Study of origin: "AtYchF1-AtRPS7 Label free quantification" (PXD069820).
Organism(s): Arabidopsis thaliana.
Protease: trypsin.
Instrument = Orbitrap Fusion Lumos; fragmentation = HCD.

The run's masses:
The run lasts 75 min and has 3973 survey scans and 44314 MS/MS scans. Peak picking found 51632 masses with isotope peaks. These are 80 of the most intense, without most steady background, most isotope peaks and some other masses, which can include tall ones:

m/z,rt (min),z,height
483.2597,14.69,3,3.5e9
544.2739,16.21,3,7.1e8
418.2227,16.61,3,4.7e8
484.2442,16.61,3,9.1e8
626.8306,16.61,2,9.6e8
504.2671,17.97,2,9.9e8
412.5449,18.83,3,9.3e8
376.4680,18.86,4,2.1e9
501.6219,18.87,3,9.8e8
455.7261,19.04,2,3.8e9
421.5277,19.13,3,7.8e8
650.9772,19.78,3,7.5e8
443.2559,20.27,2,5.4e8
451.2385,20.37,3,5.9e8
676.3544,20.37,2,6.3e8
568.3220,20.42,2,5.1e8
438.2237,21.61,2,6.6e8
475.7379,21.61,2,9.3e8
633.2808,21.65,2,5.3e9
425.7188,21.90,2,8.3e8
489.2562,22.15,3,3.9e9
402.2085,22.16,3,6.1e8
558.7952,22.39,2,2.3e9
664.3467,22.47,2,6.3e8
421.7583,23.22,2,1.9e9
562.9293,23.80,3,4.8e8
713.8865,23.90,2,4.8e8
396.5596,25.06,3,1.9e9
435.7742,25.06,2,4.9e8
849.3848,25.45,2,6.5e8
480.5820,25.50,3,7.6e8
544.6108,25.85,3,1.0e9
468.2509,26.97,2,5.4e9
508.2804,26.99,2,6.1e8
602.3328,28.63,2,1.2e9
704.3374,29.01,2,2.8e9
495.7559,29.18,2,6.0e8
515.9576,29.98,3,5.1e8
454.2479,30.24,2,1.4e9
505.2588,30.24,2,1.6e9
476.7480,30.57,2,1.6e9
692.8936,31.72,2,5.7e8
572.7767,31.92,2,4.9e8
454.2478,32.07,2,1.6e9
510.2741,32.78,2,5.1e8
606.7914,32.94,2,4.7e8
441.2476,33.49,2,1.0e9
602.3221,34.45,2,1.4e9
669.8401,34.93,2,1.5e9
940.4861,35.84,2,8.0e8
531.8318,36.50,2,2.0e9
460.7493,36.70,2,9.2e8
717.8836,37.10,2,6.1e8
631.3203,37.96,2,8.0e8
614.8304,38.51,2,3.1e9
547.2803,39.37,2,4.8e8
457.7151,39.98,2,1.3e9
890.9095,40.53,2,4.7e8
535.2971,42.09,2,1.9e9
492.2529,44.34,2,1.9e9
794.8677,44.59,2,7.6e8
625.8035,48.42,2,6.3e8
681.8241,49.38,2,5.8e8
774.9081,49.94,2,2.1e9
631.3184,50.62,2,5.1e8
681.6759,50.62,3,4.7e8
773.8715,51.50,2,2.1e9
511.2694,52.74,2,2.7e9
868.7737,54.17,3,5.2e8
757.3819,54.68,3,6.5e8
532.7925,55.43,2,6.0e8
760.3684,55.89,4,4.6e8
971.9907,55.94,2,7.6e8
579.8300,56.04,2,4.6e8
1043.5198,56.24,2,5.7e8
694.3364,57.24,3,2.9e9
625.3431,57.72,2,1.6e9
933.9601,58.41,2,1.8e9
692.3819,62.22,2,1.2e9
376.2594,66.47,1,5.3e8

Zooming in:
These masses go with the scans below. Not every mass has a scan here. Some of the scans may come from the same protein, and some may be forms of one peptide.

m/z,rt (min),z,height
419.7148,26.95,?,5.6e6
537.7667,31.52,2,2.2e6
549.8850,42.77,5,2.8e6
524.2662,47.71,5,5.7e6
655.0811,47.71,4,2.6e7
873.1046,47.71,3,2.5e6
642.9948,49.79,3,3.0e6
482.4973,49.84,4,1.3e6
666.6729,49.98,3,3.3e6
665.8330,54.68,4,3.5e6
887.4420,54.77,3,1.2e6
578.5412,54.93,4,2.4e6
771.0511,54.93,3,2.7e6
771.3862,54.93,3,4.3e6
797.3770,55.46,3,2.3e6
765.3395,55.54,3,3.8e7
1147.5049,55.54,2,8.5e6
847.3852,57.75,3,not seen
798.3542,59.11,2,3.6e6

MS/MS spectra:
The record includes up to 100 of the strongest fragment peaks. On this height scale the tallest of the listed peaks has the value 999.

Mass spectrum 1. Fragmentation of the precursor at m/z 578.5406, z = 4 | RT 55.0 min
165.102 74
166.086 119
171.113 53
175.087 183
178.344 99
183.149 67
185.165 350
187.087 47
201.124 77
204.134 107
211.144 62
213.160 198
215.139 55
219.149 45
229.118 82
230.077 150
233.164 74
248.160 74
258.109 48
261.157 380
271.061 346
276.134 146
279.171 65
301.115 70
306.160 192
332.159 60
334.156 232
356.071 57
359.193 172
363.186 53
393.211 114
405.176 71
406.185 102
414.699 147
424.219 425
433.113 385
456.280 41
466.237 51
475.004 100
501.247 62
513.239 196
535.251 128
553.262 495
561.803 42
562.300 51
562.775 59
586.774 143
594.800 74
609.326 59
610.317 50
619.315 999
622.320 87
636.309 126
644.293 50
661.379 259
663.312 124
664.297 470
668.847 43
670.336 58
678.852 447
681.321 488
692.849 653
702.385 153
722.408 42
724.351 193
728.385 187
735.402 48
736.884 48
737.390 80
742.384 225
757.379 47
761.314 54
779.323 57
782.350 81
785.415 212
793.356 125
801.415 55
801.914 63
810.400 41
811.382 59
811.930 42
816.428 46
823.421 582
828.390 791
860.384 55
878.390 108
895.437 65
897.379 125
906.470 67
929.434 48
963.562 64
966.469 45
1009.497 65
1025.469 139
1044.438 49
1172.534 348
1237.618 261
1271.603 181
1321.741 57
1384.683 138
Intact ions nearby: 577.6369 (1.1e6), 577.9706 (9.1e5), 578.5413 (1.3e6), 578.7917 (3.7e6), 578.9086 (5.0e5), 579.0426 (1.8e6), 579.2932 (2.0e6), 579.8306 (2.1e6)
Matched peaks:
204.134 y2 +GK
261.157 y3 +G
424.219 y4 +Y
553.262 y5 +E
681.321 y6 +Q
828.390 y7 +F
414.699 y7^2
213.160 b2 +IV
456.280 b4 +KD
561.803 b9^2
1237.618 b10 +D
619.315 b10^2
1384.683 b11 +F
692.849 b11^2
742.384 b12^2 +V
535.251 y5-H2O
663.312 y6-H2O
664.297 y6-NH3
332.159 y6-H2O^2
406.185 y7-NH3^2
1172.534 y10-NH3
185.165 a2
258.109 int(QE)
276.134 int(FQ)
405.176 int(FQE)
562.300 b9^2 isotope
Peptide: IVKDFREYADFVFQEYGGK (99%)
From: Beta-glucosidase 23 (BGLU23, Q9SR37)

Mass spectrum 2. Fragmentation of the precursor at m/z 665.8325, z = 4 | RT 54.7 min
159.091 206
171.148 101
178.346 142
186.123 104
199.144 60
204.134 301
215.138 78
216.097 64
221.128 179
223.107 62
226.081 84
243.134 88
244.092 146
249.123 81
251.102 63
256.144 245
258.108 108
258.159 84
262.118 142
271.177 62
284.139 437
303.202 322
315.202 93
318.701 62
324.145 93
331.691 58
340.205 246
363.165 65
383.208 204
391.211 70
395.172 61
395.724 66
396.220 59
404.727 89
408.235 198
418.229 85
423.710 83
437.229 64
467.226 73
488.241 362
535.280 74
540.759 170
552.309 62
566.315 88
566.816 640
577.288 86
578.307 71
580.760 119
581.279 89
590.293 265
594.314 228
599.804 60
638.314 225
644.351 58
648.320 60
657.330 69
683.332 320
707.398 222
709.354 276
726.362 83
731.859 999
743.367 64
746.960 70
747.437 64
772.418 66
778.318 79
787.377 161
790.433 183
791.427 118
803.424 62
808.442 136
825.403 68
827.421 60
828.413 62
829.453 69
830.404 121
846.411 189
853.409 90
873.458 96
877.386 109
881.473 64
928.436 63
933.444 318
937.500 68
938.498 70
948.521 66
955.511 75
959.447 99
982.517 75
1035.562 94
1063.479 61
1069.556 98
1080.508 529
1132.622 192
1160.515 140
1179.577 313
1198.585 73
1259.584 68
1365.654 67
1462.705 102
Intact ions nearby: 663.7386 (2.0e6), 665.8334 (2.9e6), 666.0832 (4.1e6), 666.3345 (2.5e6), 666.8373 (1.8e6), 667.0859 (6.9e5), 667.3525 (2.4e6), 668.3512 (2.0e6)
Matched peaks:
204.134 y2 +GK
303.202 y3 +V
418.229 y4 +D
638.314 y6 +GY
709.354 y7 +A
846.411 y8 +H
423.710 y8^2
933.444 y9 +S
467.226 y9^2
1080.508 y10 +F
540.759 y10^2
1179.577 y11 +V
590.293 y11^2
1365.654 y12 +W
683.332 y12^2
1462.705 y13 +P
731.859 y13^2
488.241 y13^3
853.409 y15^2 +NE
271.177 b2 +(carb)-VK
408.235 b3 +H
594.314 b4 +W
707.398 b5 +I
808.442 b6 +T
404.727 b6^2
955.511 b7 +F
1069.556 b8 +N
535.280 b8^2
599.804 b9^2 +E
186.123 y2-H2O
1063.479 y10-NH3
787.377 y14-H2O^2
391.211 b3-NH3
577.288 b4-NH3
790.433 b6-H2O
791.427 b6-NH3
395.724 b6-H2O^2
937.500 b7-H2O
938.498 b7-NH3
215.138 int(IT)
216.097 int(NE-CO)
221.128 int(TF-CO)
226.081 int(NE-H2O)
244.092 int(NE)
249.123 int(TF)
256.144 int(PW-CO)
262.118 int(FN)
284.139 int(PW)
324.145 int(HW)
363.165 int(TFN)
383.208 int(PWV)
437.229 int(HWI)
159.091 imm. W
Peptide: (carb)-VKHWITFNEPWVFSHAGYDVGK (50%); or VK(carb)HWITFNEPWVFSHAGYDVGK (40%)
The peaks do not settle the modification site.
From: Beta-glucosidase 23 (BGLU23, Q9SR37)

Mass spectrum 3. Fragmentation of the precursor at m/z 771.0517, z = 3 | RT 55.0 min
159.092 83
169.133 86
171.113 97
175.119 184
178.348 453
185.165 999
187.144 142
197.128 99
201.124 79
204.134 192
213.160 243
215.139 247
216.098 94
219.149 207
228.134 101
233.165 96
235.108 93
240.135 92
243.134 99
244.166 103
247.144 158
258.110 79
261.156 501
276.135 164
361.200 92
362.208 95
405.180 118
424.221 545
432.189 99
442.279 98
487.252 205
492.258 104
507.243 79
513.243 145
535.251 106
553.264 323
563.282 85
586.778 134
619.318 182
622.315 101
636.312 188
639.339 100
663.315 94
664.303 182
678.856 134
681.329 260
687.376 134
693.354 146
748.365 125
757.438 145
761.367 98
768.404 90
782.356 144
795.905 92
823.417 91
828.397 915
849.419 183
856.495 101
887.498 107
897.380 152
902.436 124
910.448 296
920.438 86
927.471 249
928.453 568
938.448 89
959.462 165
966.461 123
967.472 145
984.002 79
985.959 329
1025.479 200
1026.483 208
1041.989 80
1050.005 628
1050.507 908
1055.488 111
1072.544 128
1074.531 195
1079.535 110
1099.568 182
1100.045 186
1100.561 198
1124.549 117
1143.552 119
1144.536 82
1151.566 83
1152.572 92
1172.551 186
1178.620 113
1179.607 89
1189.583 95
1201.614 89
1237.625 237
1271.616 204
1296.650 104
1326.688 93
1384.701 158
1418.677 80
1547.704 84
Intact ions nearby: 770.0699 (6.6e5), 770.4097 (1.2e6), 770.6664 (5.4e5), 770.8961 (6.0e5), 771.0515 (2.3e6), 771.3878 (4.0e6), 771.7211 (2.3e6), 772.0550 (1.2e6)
The same neutral mass as scan 1, at another charge and at about the same time. Recurring here: that scan's b10^2, b11, y2, y3, y4, y5, y6 and y7.
Matched peaks:
204.134 y2 +GK
261.156 y3 +G
424.221 y4 +Y
553.264 y5 +E
681.329 y6 +Q
828.397 y7 +F
927.471 y8 +V
1074.531 y9 +F
1189.583 y10 +D
928.453 y15^2
985.959 y16^2 +D
1050.005 y17^2 +K
213.160 b2 +IV
1237.625 b10
619.318 b10^2
1384.701 b11 +F
535.251 y5-H2O
663.315 y6-H2O
664.303 y6-NH3
910.448 y8-NH3
1172.551 y10-NH3
586.778 y10-NH3^2
185.165 a2
219.149 int(FV-CO)
235.108 int(YA)
247.144 int(FV)
258.110 int(QE)
276.135 int(FQ)
405.180 int(FQE)
1050.507 y17^2 isotope
Peptide: IVKDFREYADFVFQEYGGK (99%)
From: Beta-glucosidase 23 (BGLU23, Q9SR37)

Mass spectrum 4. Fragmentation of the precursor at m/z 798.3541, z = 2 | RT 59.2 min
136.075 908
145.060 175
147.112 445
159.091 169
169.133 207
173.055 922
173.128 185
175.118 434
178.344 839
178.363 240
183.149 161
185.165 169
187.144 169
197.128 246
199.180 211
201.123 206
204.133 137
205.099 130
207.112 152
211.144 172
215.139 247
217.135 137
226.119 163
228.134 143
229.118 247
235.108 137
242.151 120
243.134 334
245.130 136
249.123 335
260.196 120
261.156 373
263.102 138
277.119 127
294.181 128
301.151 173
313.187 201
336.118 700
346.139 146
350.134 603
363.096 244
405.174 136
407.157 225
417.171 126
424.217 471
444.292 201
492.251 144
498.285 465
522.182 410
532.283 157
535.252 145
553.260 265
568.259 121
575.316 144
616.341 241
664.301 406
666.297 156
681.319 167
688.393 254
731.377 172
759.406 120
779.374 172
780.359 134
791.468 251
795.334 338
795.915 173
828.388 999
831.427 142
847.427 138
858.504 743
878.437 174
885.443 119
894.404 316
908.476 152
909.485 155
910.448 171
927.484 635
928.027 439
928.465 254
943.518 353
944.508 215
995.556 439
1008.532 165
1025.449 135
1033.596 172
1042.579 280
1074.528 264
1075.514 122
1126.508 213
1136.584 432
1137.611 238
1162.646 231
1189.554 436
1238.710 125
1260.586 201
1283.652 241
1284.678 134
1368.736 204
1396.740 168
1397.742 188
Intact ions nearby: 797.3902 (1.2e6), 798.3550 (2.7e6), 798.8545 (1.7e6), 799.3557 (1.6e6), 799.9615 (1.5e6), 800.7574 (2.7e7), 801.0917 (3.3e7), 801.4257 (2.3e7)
Relative to scan 3, this peptide measures about 715.44 Da lighter. Recurring here: that scan's y2, y3, y4, y5, y6, y7 and y9. Moved by the same mass: that scan's b10 to 522.182 (b4 here).
Matched peaks:
147.112 y1 +K
204.133 y2 +G
261.156 y3 +G
424.217 y4 +Y
553.260 y5 +E
681.319 y6 +Q
828.388 y7 +F
1074.528 y9 +FV
1189.554 y10 +D
1260.586 y11 +A
173.055 b1 +(carb)-E
336.118 b2 +Y
407.157 b3 +A
522.182 b4 +D
535.252 y5-H2O
145.060 a1
350.134 int(YAD)
405.174 int(FQE)
136.075 imm. Y
Peptide: (carb)-EYADFVFQEYGGK (90%)
From: Beta-glucosidase 23 (BGLU23, Q9SR37)

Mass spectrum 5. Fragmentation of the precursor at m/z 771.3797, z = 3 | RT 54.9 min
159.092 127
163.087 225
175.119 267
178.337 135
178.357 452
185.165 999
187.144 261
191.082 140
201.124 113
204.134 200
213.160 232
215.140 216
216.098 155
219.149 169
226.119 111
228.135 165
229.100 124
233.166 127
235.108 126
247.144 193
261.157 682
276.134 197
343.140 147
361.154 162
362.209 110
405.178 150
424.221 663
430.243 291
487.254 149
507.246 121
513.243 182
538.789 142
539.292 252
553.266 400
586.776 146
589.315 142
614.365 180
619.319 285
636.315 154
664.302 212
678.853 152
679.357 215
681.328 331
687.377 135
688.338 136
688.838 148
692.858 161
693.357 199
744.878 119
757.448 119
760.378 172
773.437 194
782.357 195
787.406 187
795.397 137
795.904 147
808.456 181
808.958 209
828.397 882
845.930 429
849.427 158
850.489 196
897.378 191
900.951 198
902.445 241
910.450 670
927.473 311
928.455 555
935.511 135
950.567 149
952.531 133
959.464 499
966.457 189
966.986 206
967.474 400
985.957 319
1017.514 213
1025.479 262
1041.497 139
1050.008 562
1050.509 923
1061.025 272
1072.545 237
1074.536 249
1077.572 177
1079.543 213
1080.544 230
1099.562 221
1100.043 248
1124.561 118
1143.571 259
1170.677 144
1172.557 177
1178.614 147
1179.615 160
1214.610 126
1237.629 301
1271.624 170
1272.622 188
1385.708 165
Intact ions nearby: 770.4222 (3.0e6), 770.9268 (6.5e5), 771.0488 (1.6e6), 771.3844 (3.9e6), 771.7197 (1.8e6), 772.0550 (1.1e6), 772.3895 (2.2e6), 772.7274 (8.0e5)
Matched peaks:
204.134 y2 +GK
261.157 y3 +G
424.221 y4 +Y
553.266 y5 +E
681.328 y6 +Q
828.397 y7 +F
927.473 y8 +V
1074.536 y9 +F
928.455 y15^2
985.957 y16^2 +D
1050.008 y17^2 +K
213.160 b2 +IV
1237.629 b10
619.319 b10^2
692.858 b11^2 +F
664.302 y6-NH3
910.450 y8-NH3
586.776 y10-NH3^2
1041.497 y17-NH3^2
185.165 a2
405.178 int(FQE)
693.357 b11^2 isotope
1050.509 y17^2 isotope
Peptide: IVKDFREYADFVFQEYGGK at M+1 (80%)
From: Beta-glucosidase 23 (BGLU23, Q9SR37), if the peptide is right

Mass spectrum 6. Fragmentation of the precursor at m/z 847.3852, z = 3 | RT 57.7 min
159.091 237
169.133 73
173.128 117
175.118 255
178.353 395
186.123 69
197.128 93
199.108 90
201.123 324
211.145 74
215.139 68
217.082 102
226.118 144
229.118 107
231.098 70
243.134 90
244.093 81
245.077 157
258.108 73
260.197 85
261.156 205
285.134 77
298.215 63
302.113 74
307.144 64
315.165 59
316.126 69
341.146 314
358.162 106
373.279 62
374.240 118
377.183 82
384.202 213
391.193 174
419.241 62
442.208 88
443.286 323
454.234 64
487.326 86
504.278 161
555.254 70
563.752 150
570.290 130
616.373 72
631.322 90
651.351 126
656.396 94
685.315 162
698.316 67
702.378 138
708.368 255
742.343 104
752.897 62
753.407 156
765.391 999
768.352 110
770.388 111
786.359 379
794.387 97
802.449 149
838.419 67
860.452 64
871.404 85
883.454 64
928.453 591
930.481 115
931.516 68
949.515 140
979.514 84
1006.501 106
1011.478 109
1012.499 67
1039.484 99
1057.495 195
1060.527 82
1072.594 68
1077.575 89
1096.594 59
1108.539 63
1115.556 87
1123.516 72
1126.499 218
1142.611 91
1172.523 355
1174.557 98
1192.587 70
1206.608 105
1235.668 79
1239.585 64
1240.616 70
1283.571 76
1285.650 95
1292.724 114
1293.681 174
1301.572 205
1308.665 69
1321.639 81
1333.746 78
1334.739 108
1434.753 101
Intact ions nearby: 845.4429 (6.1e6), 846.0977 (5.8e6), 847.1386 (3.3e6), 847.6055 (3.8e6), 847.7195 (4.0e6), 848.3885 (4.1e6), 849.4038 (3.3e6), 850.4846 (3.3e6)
Matched peaks:
175.118 y1 +R
391.193 y3 +SE
504.278 y4 +L
651.351 y5 +F
708.368 y6 +G
765.391 y7 +G
928.453 y8 +Y
1057.495 y9 +E
1172.523 y10 +D
1301.572 y11 +E
384.202 b3 +VFH
570.290 b4 +W
685.315 b5 +D
786.359 b6 +T
442.208 b7^2 +P
1011.478 b8 +Q
1126.499 b9 +D
563.752 b9^2
1239.585 b10 +L
1039.484 y9-H2O
1283.571 y11-H2O
768.352 b6-H2O
173.128 int(LS-CO)
199.108 int(TP)
201.123 int(LS)
215.139 int(LE-CO)
217.082 int(DT)
226.118 int(PQ)
229.118 int(DL)
243.134 int(LE)
244.093 int(QD)
245.077 int(ED)
285.134 int(FH)
302.113 int(WD)
341.146 int(PQD)
358.162 int(DLE)
159.091 imm. W
Peptide: VFHWDTPQDLEDEYGGFLSER (99%)
From: Beta-glucosidase 23 (BGLU23, Q9SR37)

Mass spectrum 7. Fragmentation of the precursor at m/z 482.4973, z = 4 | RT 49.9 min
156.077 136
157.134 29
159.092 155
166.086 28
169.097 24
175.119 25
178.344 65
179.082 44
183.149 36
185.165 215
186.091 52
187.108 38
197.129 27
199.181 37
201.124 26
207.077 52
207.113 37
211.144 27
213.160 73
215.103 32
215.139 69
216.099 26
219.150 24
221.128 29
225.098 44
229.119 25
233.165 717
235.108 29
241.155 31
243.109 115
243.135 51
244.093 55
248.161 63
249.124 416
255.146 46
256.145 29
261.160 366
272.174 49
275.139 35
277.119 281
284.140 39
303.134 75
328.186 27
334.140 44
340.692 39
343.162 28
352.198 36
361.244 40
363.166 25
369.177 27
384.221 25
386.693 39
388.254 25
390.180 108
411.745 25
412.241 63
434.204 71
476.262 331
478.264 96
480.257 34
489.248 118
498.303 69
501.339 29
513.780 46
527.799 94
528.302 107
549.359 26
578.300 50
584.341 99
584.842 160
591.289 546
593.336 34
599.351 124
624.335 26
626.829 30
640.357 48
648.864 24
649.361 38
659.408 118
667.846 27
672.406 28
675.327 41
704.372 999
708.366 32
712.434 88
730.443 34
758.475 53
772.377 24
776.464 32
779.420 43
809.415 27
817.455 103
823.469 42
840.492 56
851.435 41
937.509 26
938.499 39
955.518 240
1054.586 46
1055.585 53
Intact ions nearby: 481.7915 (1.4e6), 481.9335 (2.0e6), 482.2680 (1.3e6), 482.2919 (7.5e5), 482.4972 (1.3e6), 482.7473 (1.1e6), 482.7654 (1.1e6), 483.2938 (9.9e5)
Matched peaks:
156.077 y1 +H
243.109 y2 +S
390.180 y3 +F
489.248 y4 +V
675.327 y5 +W
772.377 y6 +P
386.693 y6^2
513.780 b8^2
578.300 b9^2 +E
626.829 b10^2 +P
225.098 y2-H2O
211.144 b2-NH3
159.092 imm. W
Peptide: VKHWITFNEPWVFSH (90%)
From: Beta-glucosidase 23 (BGLU23, Q9SR37)

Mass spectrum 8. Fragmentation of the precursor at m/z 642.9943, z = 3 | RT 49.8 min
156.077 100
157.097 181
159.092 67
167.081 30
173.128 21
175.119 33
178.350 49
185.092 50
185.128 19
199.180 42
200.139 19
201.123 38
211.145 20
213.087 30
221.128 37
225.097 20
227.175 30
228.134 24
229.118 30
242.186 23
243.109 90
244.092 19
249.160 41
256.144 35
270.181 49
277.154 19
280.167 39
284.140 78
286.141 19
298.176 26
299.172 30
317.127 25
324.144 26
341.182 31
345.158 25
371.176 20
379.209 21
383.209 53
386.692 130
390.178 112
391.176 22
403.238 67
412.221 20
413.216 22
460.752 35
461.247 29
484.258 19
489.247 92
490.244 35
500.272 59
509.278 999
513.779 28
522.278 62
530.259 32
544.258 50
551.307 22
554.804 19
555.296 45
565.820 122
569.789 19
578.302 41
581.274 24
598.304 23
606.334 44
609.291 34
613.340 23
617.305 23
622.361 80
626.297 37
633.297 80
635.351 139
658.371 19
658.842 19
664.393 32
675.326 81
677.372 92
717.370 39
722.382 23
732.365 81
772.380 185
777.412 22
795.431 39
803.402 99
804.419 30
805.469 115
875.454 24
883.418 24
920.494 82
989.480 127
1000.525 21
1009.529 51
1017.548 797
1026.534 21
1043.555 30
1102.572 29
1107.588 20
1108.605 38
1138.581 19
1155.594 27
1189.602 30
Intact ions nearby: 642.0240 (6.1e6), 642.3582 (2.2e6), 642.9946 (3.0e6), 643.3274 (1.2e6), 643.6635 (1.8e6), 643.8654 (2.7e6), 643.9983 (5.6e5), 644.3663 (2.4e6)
Same neutral mass as scan 7, in a different charge state and at about the same time. Recurring here: scan 7's b9^2, y1, y2, y3, y4, y5, y6 and y6^2.
Matched peaks:
156.077 y1 +H
243.109 y2 +S
390.178 y3 +F
489.247 y4 +V
675.326 y5 +W
772.380 y6 +P
386.692 y6^2
551.307 b4
664.393 b5 +I
513.779 b8^2 +TFN
1155.594 b9 +E
578.302 b9^2
225.097 y2-H2O
883.418 y7-H2O
211.145 b2-NH3
1009.529 b8-NH3
1138.581 b9-NH3
569.789 b9-NH3^2
159.092 imm. W
Peptide: VKHWITFNEPWVFSH (99%)
From: Beta-glucosidase 23 (BGLU23, Q9SR37)

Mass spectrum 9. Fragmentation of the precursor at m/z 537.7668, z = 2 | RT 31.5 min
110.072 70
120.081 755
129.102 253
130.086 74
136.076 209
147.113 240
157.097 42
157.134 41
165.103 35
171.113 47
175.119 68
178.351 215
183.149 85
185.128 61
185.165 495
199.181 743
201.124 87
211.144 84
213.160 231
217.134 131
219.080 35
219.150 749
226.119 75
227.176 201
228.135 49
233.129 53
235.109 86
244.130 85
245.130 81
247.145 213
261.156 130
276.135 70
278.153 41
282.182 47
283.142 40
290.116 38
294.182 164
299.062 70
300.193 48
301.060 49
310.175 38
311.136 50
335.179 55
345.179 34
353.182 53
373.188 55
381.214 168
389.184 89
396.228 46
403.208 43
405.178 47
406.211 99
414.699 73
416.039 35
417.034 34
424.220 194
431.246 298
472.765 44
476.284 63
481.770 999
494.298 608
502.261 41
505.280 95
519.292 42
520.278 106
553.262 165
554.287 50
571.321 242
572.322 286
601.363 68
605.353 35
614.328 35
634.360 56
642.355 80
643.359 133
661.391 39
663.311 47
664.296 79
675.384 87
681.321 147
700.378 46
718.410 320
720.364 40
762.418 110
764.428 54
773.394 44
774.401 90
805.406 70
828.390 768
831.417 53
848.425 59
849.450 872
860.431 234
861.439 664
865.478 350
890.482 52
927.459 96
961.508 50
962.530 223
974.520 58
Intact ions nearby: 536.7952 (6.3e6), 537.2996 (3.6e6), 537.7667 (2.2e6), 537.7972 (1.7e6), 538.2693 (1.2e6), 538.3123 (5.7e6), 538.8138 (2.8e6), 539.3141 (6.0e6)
Against scan 3, the neutral mass is about 1236.61 Da lighter. Shared peaks include scan 3's y3, y4, y5, y6, y7 and y8.
Matched peaks:
147.113 y1 +K
261.156 y3 +GG
424.220 y4 +Y
553.262 y5 +E
681.321 y6 +Q
828.390 y7 +F
414.699 y7^2
927.459 y8 +V
247.145 b2 +FV
129.102 y1-H2O
130.086 y1-NH3
244.130 y3-NH3
406.211 y4-H2O
663.311 y6-H2O
664.296 y6-NH3
219.150 a2
405.178 int(FQE)
120.081 imm. F
136.076 imm. Y
Peptide: FVFQEYGGK (99%)
From: Beta-glucosidase 23 (BGLU23, Q9SR37)

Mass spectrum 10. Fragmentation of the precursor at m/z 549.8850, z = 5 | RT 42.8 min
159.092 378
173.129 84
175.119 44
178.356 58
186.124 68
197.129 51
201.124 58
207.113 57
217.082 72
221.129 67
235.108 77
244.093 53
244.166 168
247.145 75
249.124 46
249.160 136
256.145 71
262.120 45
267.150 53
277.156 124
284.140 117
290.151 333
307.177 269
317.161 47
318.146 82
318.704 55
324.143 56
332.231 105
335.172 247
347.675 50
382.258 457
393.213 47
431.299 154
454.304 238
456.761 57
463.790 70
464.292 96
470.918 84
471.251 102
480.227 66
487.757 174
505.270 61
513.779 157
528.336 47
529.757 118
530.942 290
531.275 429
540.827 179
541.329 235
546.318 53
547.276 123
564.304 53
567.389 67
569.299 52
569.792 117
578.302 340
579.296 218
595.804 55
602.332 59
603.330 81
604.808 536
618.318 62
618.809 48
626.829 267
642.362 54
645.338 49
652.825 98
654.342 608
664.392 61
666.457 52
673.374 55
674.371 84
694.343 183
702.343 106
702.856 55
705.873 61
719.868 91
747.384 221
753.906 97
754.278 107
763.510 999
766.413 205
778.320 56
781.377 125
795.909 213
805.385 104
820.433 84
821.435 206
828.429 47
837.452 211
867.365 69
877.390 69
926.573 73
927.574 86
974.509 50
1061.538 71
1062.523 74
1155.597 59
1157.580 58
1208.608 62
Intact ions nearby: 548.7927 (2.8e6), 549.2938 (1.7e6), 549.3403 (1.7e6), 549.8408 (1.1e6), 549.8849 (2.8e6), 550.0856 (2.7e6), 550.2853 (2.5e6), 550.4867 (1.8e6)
Against scan 8, this peptide measures about 818.43 Da heavier. The peaks in common include that scan's b5, b8^2, b9 and b9^2. Moved by the same mass, divided by the ion's charge: that scan's y1 to 974.509 (y9 here), y2 to 1061.538 (y10 here), y3 to 1208.608 (y11 here), y6^2 to 795.909 (y14^2 here).
Matched peaks:
332.231 y3 +GKK
431.299 y4 +V
766.413 y7 +GYD
256.145 y7^3
837.452 y8 +A
974.509 y9 +H
487.757 y9^2
1061.538 y10 +S
531.275 y10^2
1208.608 y11 +F
604.808 y11^2
654.342 y12^2 +V
747.384 y13^2 +W
795.909 y14^2 +P
530.942 y14^3
664.392 b5
456.761 b7^2 +TF
513.779 b8^2 +N
1155.597 b9 +E
578.302 b9^2
626.829 b10^2 +P
719.868 b11^2 +W
595.804 y11-H2O^2
645.338 y12-H2O^2
505.270 b8-NH3^2
569.299 b9-H2O^2
569.792 b9-NH3^2
618.318 b10-NH3^2
186.124 int(GK)
207.113 int(FS-CO)
221.129 int(TF-CO)
235.108 int(FS)
244.093 int(NE)
247.145 int(VF)
249.124 int(TF)
262.120 int(FN)
284.140 int(PW)
159.092 imm. W
Peptide: VKHWITFNEPWVFSHAGYDVGKK (99%)
From: Beta-glucosidase 23 (BGLU23, Q9SR37)
Further peaks fit a co-eluting peptide: DEWHADLSFEDGVK/3 at m/z 549.91, with y5 547.276, y6 694.343, b6 754.278, y7 781.377, b7 867.365

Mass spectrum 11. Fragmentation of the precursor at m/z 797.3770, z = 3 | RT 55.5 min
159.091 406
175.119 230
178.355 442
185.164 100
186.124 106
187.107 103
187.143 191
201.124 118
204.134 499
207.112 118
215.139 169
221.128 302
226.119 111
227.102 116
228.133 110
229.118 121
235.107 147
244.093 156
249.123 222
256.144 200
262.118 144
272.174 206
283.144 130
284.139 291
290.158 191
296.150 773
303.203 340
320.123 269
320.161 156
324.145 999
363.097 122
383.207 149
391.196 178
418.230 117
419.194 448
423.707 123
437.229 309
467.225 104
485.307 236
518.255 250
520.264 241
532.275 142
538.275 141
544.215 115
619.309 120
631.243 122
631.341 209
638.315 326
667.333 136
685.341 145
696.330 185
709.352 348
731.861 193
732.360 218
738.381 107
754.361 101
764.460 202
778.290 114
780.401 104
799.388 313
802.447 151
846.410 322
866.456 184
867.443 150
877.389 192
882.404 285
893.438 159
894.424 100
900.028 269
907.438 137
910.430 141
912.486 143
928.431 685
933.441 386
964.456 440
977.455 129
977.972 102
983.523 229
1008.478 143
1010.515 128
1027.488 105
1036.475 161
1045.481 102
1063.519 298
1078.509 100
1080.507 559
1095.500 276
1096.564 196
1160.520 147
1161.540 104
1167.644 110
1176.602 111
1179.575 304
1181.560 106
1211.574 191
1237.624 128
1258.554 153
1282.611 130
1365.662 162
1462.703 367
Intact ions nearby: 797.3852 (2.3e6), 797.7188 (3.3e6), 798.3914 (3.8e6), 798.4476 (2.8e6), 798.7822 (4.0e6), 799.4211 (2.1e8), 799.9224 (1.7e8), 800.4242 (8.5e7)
Matched peaks:
204.134 y2 +GK
303.203 y3 +V
418.230 y4 +D
638.315 y6 +GY
709.352 y7 +A
846.410 y8 +H
423.707 y8^2
933.441 y9 +S
467.225 y9^2
1080.507 y10 +F
1179.575 y11 +V
1365.662 y12 +W
1462.703 y13 +P
731.861 y13^2
977.455 y17^2
324.145 b2 +HW
437.229 b3 +I
538.275 b4 +T
685.341 b5 +F
799.388 b6 +N
928.431 b7 +E
1211.574 b9 +PW
186.124 y2-H2O
187.107 y2-NH3
520.264 b4-H2O
667.333 b5-H2O
391.196 b6-H2O^2
910.430 b7-H2O
296.150 a2
187.143 int(IT-CO)
207.112 int(FS-CO)
215.139 int(IT)
221.128 int(TF-CO)
227.102 int(EP)
235.107 int(FS)
244.093 int(NE)
249.123 int(TF)
256.144 int(PW-CO)
262.118 int(FN)
284.139 int(PW)
383.207 int(PWV)
754.361 int(PWVFSH)
159.091 imm. W
732.360 y13^2 isotope
Peptide: HWITFNEPWVFSHAGYDVGK (90%)
From: Beta-glucosidase 23 (BGLU23, Q9SR37)

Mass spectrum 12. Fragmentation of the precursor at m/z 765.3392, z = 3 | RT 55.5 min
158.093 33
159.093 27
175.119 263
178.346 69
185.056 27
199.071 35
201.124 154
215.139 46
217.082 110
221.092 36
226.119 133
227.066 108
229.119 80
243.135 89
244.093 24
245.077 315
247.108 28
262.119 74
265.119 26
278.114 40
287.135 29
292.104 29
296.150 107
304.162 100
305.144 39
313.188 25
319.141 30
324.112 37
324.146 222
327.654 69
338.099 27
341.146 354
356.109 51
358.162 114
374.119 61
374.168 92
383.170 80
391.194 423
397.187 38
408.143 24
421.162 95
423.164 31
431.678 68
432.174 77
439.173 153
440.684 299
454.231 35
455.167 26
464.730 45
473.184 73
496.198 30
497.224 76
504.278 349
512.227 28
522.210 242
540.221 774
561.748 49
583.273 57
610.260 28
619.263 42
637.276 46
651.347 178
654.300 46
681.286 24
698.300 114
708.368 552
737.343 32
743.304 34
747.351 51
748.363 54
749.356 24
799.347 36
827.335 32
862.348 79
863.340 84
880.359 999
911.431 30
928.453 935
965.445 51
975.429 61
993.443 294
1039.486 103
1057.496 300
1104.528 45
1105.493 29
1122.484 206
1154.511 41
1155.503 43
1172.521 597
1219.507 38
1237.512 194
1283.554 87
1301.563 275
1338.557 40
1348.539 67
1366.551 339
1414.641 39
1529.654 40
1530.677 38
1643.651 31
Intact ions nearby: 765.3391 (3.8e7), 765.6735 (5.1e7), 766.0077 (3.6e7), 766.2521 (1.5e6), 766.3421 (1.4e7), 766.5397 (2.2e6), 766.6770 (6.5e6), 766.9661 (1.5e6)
Relative to scan 6, the neutral mass is about 246.14 Da lighter. The peaks in common include scan 6's y3, y4, y5, y6, y8, y9, y10 and y11. Shifted by that mass, divided by the ion's charge: that scan's b4 to 324.146 (b2 here), b5 to 439.173 (b3 here), b6 to 540.221 (b4 here), b7^2 to 319.141 (b5^2 here), b9 to 880.359 (b7 here).
Matched peaks:
175.119 y1 +R
304.162 y2 +E
391.194 y3 +S
504.278 y4 +L
651.347 y5 +F
708.368 y6 +G
928.453 y8 +YG
464.730 y8^2
1057.496 y9 +E
1172.521 y10 +D
1301.563 y11 +E
1414.641 y12 +L
324.146 b2 +HW
439.173 b3 +D
540.221 b4 +T
637.276 b5 +P
319.141 b5^2
383.170 b6^2 +Q
880.359 b7 +D
440.684 b7^2
993.443 b8 +L
497.224 b8^2
1122.484 b9 +E
561.748 b9^2
1237.512 b10 +D
619.263 b10^2
1366.551 b11 +E
1643.651 b14 +YGG
158.093 y1-NH3
287.135 y2-NH3
374.168 y3-NH3
748.363 y7-NH3
911.431 y8-NH3
1039.486 y9-H2O
1154.511 y10-H2O
1155.503 y10-NH3
1283.554 y11-H2O
421.162 b3-H2O
522.210 b4-H2O
862.348 b7-H2O
863.340 b7-NH3
431.678 b7-H2O^2
432.174 b7-NH3^2
975.429 b8-H2O
1219.507 b10-H2O
610.260 b10-H2O^2
1348.539 b11-H2O
296.150 a2
512.227 a4
965.445 a8
1338.557 a11
199.071 int(DT-H2O)
201.124 int(LS)
215.139 int(LE-CO)
217.082 int(DT)
221.092 int(YG)
226.119 int(PQ)
227.066 int(ED-H2O)
229.119 int(DL)
243.135 int(LE)
244.093 int(QD)
245.077 int(ED)
262.119 int(GGF)
278.114 int(YGG)
341.146 int(PQD)
356.109 int(EDE-H2O)
358.162 int(DLE)
374.119 int(EDE)
408.143 int(DEY)
454.231 int(PQDL)
583.273 int(PQDLE)
698.300 int(PQDLED)
159.093 imm. W
Peptide: HWDTPQDLEDEYGGFLSER (99%)
From: Beta-glucosidase 23 (BGLU23, Q9SR37)

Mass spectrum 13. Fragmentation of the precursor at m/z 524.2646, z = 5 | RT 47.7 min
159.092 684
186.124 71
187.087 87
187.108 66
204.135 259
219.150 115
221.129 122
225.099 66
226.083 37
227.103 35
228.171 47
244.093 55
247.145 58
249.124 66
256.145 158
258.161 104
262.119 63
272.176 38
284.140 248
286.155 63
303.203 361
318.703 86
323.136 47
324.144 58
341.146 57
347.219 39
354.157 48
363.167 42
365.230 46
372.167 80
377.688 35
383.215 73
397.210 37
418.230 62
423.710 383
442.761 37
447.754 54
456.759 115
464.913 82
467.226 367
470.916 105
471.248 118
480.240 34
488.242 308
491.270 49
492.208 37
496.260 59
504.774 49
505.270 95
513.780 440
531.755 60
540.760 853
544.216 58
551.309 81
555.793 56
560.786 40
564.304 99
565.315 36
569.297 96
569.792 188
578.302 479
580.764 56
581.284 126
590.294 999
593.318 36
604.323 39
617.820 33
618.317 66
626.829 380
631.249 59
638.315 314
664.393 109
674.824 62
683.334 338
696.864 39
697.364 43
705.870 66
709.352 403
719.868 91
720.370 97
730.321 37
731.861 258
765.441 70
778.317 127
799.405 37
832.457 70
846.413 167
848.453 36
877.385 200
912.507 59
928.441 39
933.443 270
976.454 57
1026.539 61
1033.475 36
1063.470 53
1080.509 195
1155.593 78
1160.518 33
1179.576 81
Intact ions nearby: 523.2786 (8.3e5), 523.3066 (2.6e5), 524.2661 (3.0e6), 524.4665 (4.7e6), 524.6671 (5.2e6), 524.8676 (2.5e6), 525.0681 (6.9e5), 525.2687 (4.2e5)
Relative to scan 10, the neutral mass is about 128.10 Da lighter. Shared peaks include that scan's b5, b7^2, b8^2, b9, b9^2, b10^2 and b11^2. Moved by the same mass: scan 10's y3 to 204.135 (y2 here), y4 to 303.203 (y3 here), y7 to 638.315 (y6 here), y8 to 709.352 (y7 here), y9 to 846.413 (y8 here).
Matched peaks:
204.135 y2 +GK
303.203 y3 +V
418.230 y4 +D
638.315 y6 +GY
709.352 y7 +A
846.413 y8 +H
423.710 y8^2
933.443 y9 +S
467.226 y9^2
1080.509 y10 +F
540.760 y10^2
1179.576 y11 +V
590.294 y11^2
683.334 y12^2 +W
731.861 y13^2 +P
488.242 y13^3
228.171 b2 +VK
365.230 b3 +H
551.309 b4 +W
664.393 b5 +I
765.441 b6 +T
912.507 b7 +F
456.759 b7^2
513.780 b8^2 +N
1155.593 b9 +E
578.302 b9^2
626.829 b10^2 +P
719.868 b11^2 +W
186.124 y2-H2O
187.108 y2-NH3
531.755 y10-H2O^2
674.824 y12-NH3^2
347.219 b3-H2O
447.754 b7-H2O^2
504.774 b8-H2O^2
505.270 b8-NH3^2
569.297 b9-H2O^2
569.792 b9-NH3^2
617.820 b10-H2O^2
618.317 b10-NH3^2
219.150 int(VF-CO)
221.129 int(TF-CO)
225.099 int(SH)
226.083 int(NE-H2O)
227.103 int(EP)
244.093 int(NE)
247.145 int(VF)
249.124 int(TF)
256.145 int(PW-CO)
258.161 int(WV-CO)
262.119 int(FN)
284.140 int(PW)
286.155 int(WV)
323.136 int(NEP-H2O)
324.144 int(HW)
341.146 int(NEP)
354.157 int(FSH-H2O)
363.167 int(TFN)
372.167 int(FSH)
492.208 int(TFNE)
159.092 imm. W
720.370 b11^2 isotope
Peptide: VKHWITFNEPWVFSHAGYDVGK (99%)
From: Beta-glucosidase 23 (BGLU23, Q9SR37)

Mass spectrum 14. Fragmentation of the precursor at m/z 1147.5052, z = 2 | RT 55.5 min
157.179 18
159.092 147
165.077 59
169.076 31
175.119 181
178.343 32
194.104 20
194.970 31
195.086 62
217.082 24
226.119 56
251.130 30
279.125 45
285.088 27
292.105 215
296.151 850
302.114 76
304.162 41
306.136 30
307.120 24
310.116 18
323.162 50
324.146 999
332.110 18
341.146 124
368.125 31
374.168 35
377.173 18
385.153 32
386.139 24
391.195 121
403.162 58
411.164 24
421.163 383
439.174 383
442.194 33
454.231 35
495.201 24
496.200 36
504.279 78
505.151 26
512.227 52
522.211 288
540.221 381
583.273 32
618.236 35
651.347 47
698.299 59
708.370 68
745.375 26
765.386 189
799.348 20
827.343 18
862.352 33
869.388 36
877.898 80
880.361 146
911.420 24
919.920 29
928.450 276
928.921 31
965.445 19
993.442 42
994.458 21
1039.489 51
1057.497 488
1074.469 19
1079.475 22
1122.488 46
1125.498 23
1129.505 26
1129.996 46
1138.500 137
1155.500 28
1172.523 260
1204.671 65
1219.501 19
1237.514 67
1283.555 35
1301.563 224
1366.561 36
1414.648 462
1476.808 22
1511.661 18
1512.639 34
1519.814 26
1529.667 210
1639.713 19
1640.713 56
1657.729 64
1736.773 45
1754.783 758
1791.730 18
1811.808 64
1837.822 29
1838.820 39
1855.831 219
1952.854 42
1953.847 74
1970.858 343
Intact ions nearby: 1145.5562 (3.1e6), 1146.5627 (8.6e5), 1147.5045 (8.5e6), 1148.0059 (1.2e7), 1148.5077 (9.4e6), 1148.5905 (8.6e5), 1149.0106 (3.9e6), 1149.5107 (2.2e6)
The same neutral mass as scan 12, in a different charge state and at about the same time. The peaks in common include scan 12's y4, y5, y6, y8, y9, y10, y11 and y12.
Matched peaks:
175.119 y1 +R
304.162 y2 +E
391.195 y3 +S
504.279 y4 +L
651.347 y5 +F
708.370 y6 +G
765.386 y7 +G
928.450 y8 +Y
1057.497 y9 +E
1172.523 y10 +D
1301.563 y11 +E
1414.648 y12 +L
1529.667 y13 +D
1657.729 y14 +Q
1754.783 y15 +P
877.898 y15^2
1855.831 y16 +T
1970.858 y17 +D
324.146 b2 +HW
439.174 b3 +D
540.221 b4 +T
880.361 b7 +PQD
993.442 b8 +L
1122.488 b9 +E
1237.514 b10 +D
1366.561 b11 +E
374.168 y3-NH3
911.420 y8-NH3
1039.489 y9-H2O
1155.500 y10-NH3
1283.555 y11-H2O
1511.661 y13-H2O
1512.639 y13-NH3
1639.713 y14-H2O
1640.713 y14-NH3
1736.773 y15-H2O
869.388 y15-NH3^2
1837.822 y16-H2O
1838.820 y16-NH3
1952.854 y17-H2O
1953.847 y17-NH3
306.136 b2-H2O
421.163 b3-H2O
522.211 b4-H2O
862.352 b7-H2O
1219.501 b10-H2O
296.151 a2
512.227 a4
965.445 a8
1138.500 precursor-H2O^2
217.082 int(DT)
226.119 int(PQ)
302.114 int(WD)
341.146 int(PQD)
385.153 int(WDT-H2O)
403.162 int(WDT)
442.194 int(DTPQ)
454.231 int(PQDL)
583.273 int(PQDLE)
698.299 int(PQDLED)
159.092 imm. W
Peptide: HWDTPQDLEDEYGGFLSER (99%)
From: Beta-glucosidase 23 (BGLU23, Q9SR37)

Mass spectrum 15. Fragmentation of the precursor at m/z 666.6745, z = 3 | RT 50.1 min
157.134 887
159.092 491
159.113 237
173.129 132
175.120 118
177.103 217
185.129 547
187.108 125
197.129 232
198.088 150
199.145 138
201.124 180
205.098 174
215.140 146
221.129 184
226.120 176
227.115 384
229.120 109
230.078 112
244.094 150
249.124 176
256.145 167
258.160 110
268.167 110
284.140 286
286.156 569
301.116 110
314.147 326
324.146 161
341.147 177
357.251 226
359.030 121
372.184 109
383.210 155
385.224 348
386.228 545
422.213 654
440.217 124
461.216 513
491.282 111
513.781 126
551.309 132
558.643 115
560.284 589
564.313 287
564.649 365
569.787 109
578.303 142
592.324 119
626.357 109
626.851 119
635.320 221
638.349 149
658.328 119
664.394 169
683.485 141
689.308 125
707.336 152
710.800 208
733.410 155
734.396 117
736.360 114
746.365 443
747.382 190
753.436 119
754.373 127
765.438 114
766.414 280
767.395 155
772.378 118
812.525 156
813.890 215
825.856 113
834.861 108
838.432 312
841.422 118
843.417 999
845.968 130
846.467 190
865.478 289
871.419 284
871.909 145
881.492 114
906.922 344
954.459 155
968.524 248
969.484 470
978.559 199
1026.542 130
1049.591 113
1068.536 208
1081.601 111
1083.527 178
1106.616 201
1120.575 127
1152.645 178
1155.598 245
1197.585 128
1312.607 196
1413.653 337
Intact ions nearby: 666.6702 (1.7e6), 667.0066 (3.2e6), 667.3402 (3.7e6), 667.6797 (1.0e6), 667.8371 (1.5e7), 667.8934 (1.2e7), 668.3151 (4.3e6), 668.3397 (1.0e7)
Compared with scan 8, this peptide measures about 71.04 Da heavier. Shared peaks include that scan's b4, b5, b8^2, b9 and b9^2. Moved by the same mass: that scan's y1 to 227.115 (y2 here), y2 to 314.147 (y3 here), y3 to 461.216 (y4 here), y4 to 560.284 (y5 here), y5 to 746.365 (y6 here).
Matched peaks:
227.115 y2 +HA
314.147 y3 +S
461.216 y4 +F
560.284 y5 +V
746.365 y6 +W
843.417 y7 +P
422.213 y7^2
551.309 b4
664.394 b5 +I
765.438 b6 +T
513.781 b8^2 +FN
1155.598 b9 +E
578.303 b9^2
569.787 b9-NH3^2
341.147 int(NEP)
383.210 int(PWV)
754.373 int(PWVFSH)
159.092 imm. W
Peptide: VKHWITFNEPWVFSHA (99%)
From: Beta-glucosidase 23 (BGLU23, Q9SR37)

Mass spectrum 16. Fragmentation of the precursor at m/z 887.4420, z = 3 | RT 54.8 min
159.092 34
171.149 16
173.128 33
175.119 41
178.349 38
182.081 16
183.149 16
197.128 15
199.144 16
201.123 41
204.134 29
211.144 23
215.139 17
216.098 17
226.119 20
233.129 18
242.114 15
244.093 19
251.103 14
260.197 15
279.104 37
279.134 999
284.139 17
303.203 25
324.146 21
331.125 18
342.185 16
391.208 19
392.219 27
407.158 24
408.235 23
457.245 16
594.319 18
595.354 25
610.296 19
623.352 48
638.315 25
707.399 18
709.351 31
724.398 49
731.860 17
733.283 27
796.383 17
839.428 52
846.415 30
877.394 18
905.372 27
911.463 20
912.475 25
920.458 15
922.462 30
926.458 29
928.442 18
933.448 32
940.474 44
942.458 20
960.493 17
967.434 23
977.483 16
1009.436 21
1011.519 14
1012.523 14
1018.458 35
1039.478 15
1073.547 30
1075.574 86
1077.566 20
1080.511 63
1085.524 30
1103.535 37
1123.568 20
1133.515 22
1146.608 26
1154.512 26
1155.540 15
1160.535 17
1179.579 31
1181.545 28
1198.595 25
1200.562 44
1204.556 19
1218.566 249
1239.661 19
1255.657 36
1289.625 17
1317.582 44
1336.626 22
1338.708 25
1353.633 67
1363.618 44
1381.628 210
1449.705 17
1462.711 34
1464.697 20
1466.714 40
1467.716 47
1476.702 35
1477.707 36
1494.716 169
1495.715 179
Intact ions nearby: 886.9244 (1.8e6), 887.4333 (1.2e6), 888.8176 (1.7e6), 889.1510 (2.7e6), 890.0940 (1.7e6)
Matched peaks:
204.134 y2 +GK
303.203 y3 +V
638.315 y6 +GYD
709.351 y7 +A
846.415 y8 +H
933.448 y9 +S
1080.511 y10 +F
1179.579 y11 +V
1462.711 y13 +PW
731.860 y13^2
796.383 y14^2 +E
408.235 b3 +(carb)-VKH
594.319 b4 +W
707.399 b5 +I
1198.595 b9
391.208 b3-NH3
1464.697 b11-NH3
159.092 imm. W
Peptide: (carb)-VKHWITFNEPWVFSHAGYDVGK (30%); or VK(carb)HWITFNEPWVFSHAGYDVGK (5%)
The peaks do not settle the modification site.
From: Beta-glucosidase 23 (BGLU23, Q9SR37), if the peptide is right

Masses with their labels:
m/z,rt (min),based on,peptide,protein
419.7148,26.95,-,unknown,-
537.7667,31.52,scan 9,FVFQEYGGK,BGLU23
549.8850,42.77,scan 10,VKHWITFNEPWVFSHAGYDVGKK,BGLU23
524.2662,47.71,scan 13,VKHWITFNEPWVFSHAGYDVGK,BGLU23
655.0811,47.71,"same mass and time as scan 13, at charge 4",VKHWITFNEPWVFSHAGYDVGK,BGLU23
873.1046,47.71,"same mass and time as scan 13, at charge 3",VKHWITFNEPWVFSHAGYDVGK,BGLU23
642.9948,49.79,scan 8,VKHWITFNEPWVFSH,BGLU23
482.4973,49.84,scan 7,VKHWITFNEPWVFSH,BGLU23
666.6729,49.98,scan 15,VKHWITFNEPWVFSHA,BGLU23
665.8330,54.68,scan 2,(carb)-VKHWITFNEPWVFSHAGYDVGK (site uncertain),BGLU23
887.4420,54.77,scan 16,(carb)-VKHWITFNEPWVFSHAGYDVGK (only a guess),"BGLU23, if the peptide is right"
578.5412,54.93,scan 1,IVKDFREYADFVFQEYGGK,BGLU23
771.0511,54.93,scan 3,IVKDFREYADFVFQEYGGK,BGLU23
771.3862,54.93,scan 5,IVKDFREYADFVFQEYGGK at M+1 (uncertain),"BGLU23, if the peptide is right"
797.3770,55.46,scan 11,HWITFNEPWVFSHAGYDVGK,BGLU23
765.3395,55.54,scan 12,HWDTPQDLEDEYGGFLSER,BGLU23
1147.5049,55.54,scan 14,HWDTPQDLEDEYGGFLSER,BGLU23
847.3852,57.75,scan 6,VFHWDTPQDLEDEYGGFLSER,BGLU23
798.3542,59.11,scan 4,(carb)-EYADFVFQEYGGK,BGLU23

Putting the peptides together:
- Scans 1, 2, 3, 4, 6, 7, 8, 9, 10, 11, 12, 13, 14 and 15: 10 peptides of Beta-glucosidase 23 (BGLU23, Q9SR37). These scans cover residues 155-217 of its 524 residues. Scans 5 and 16 may belong here too.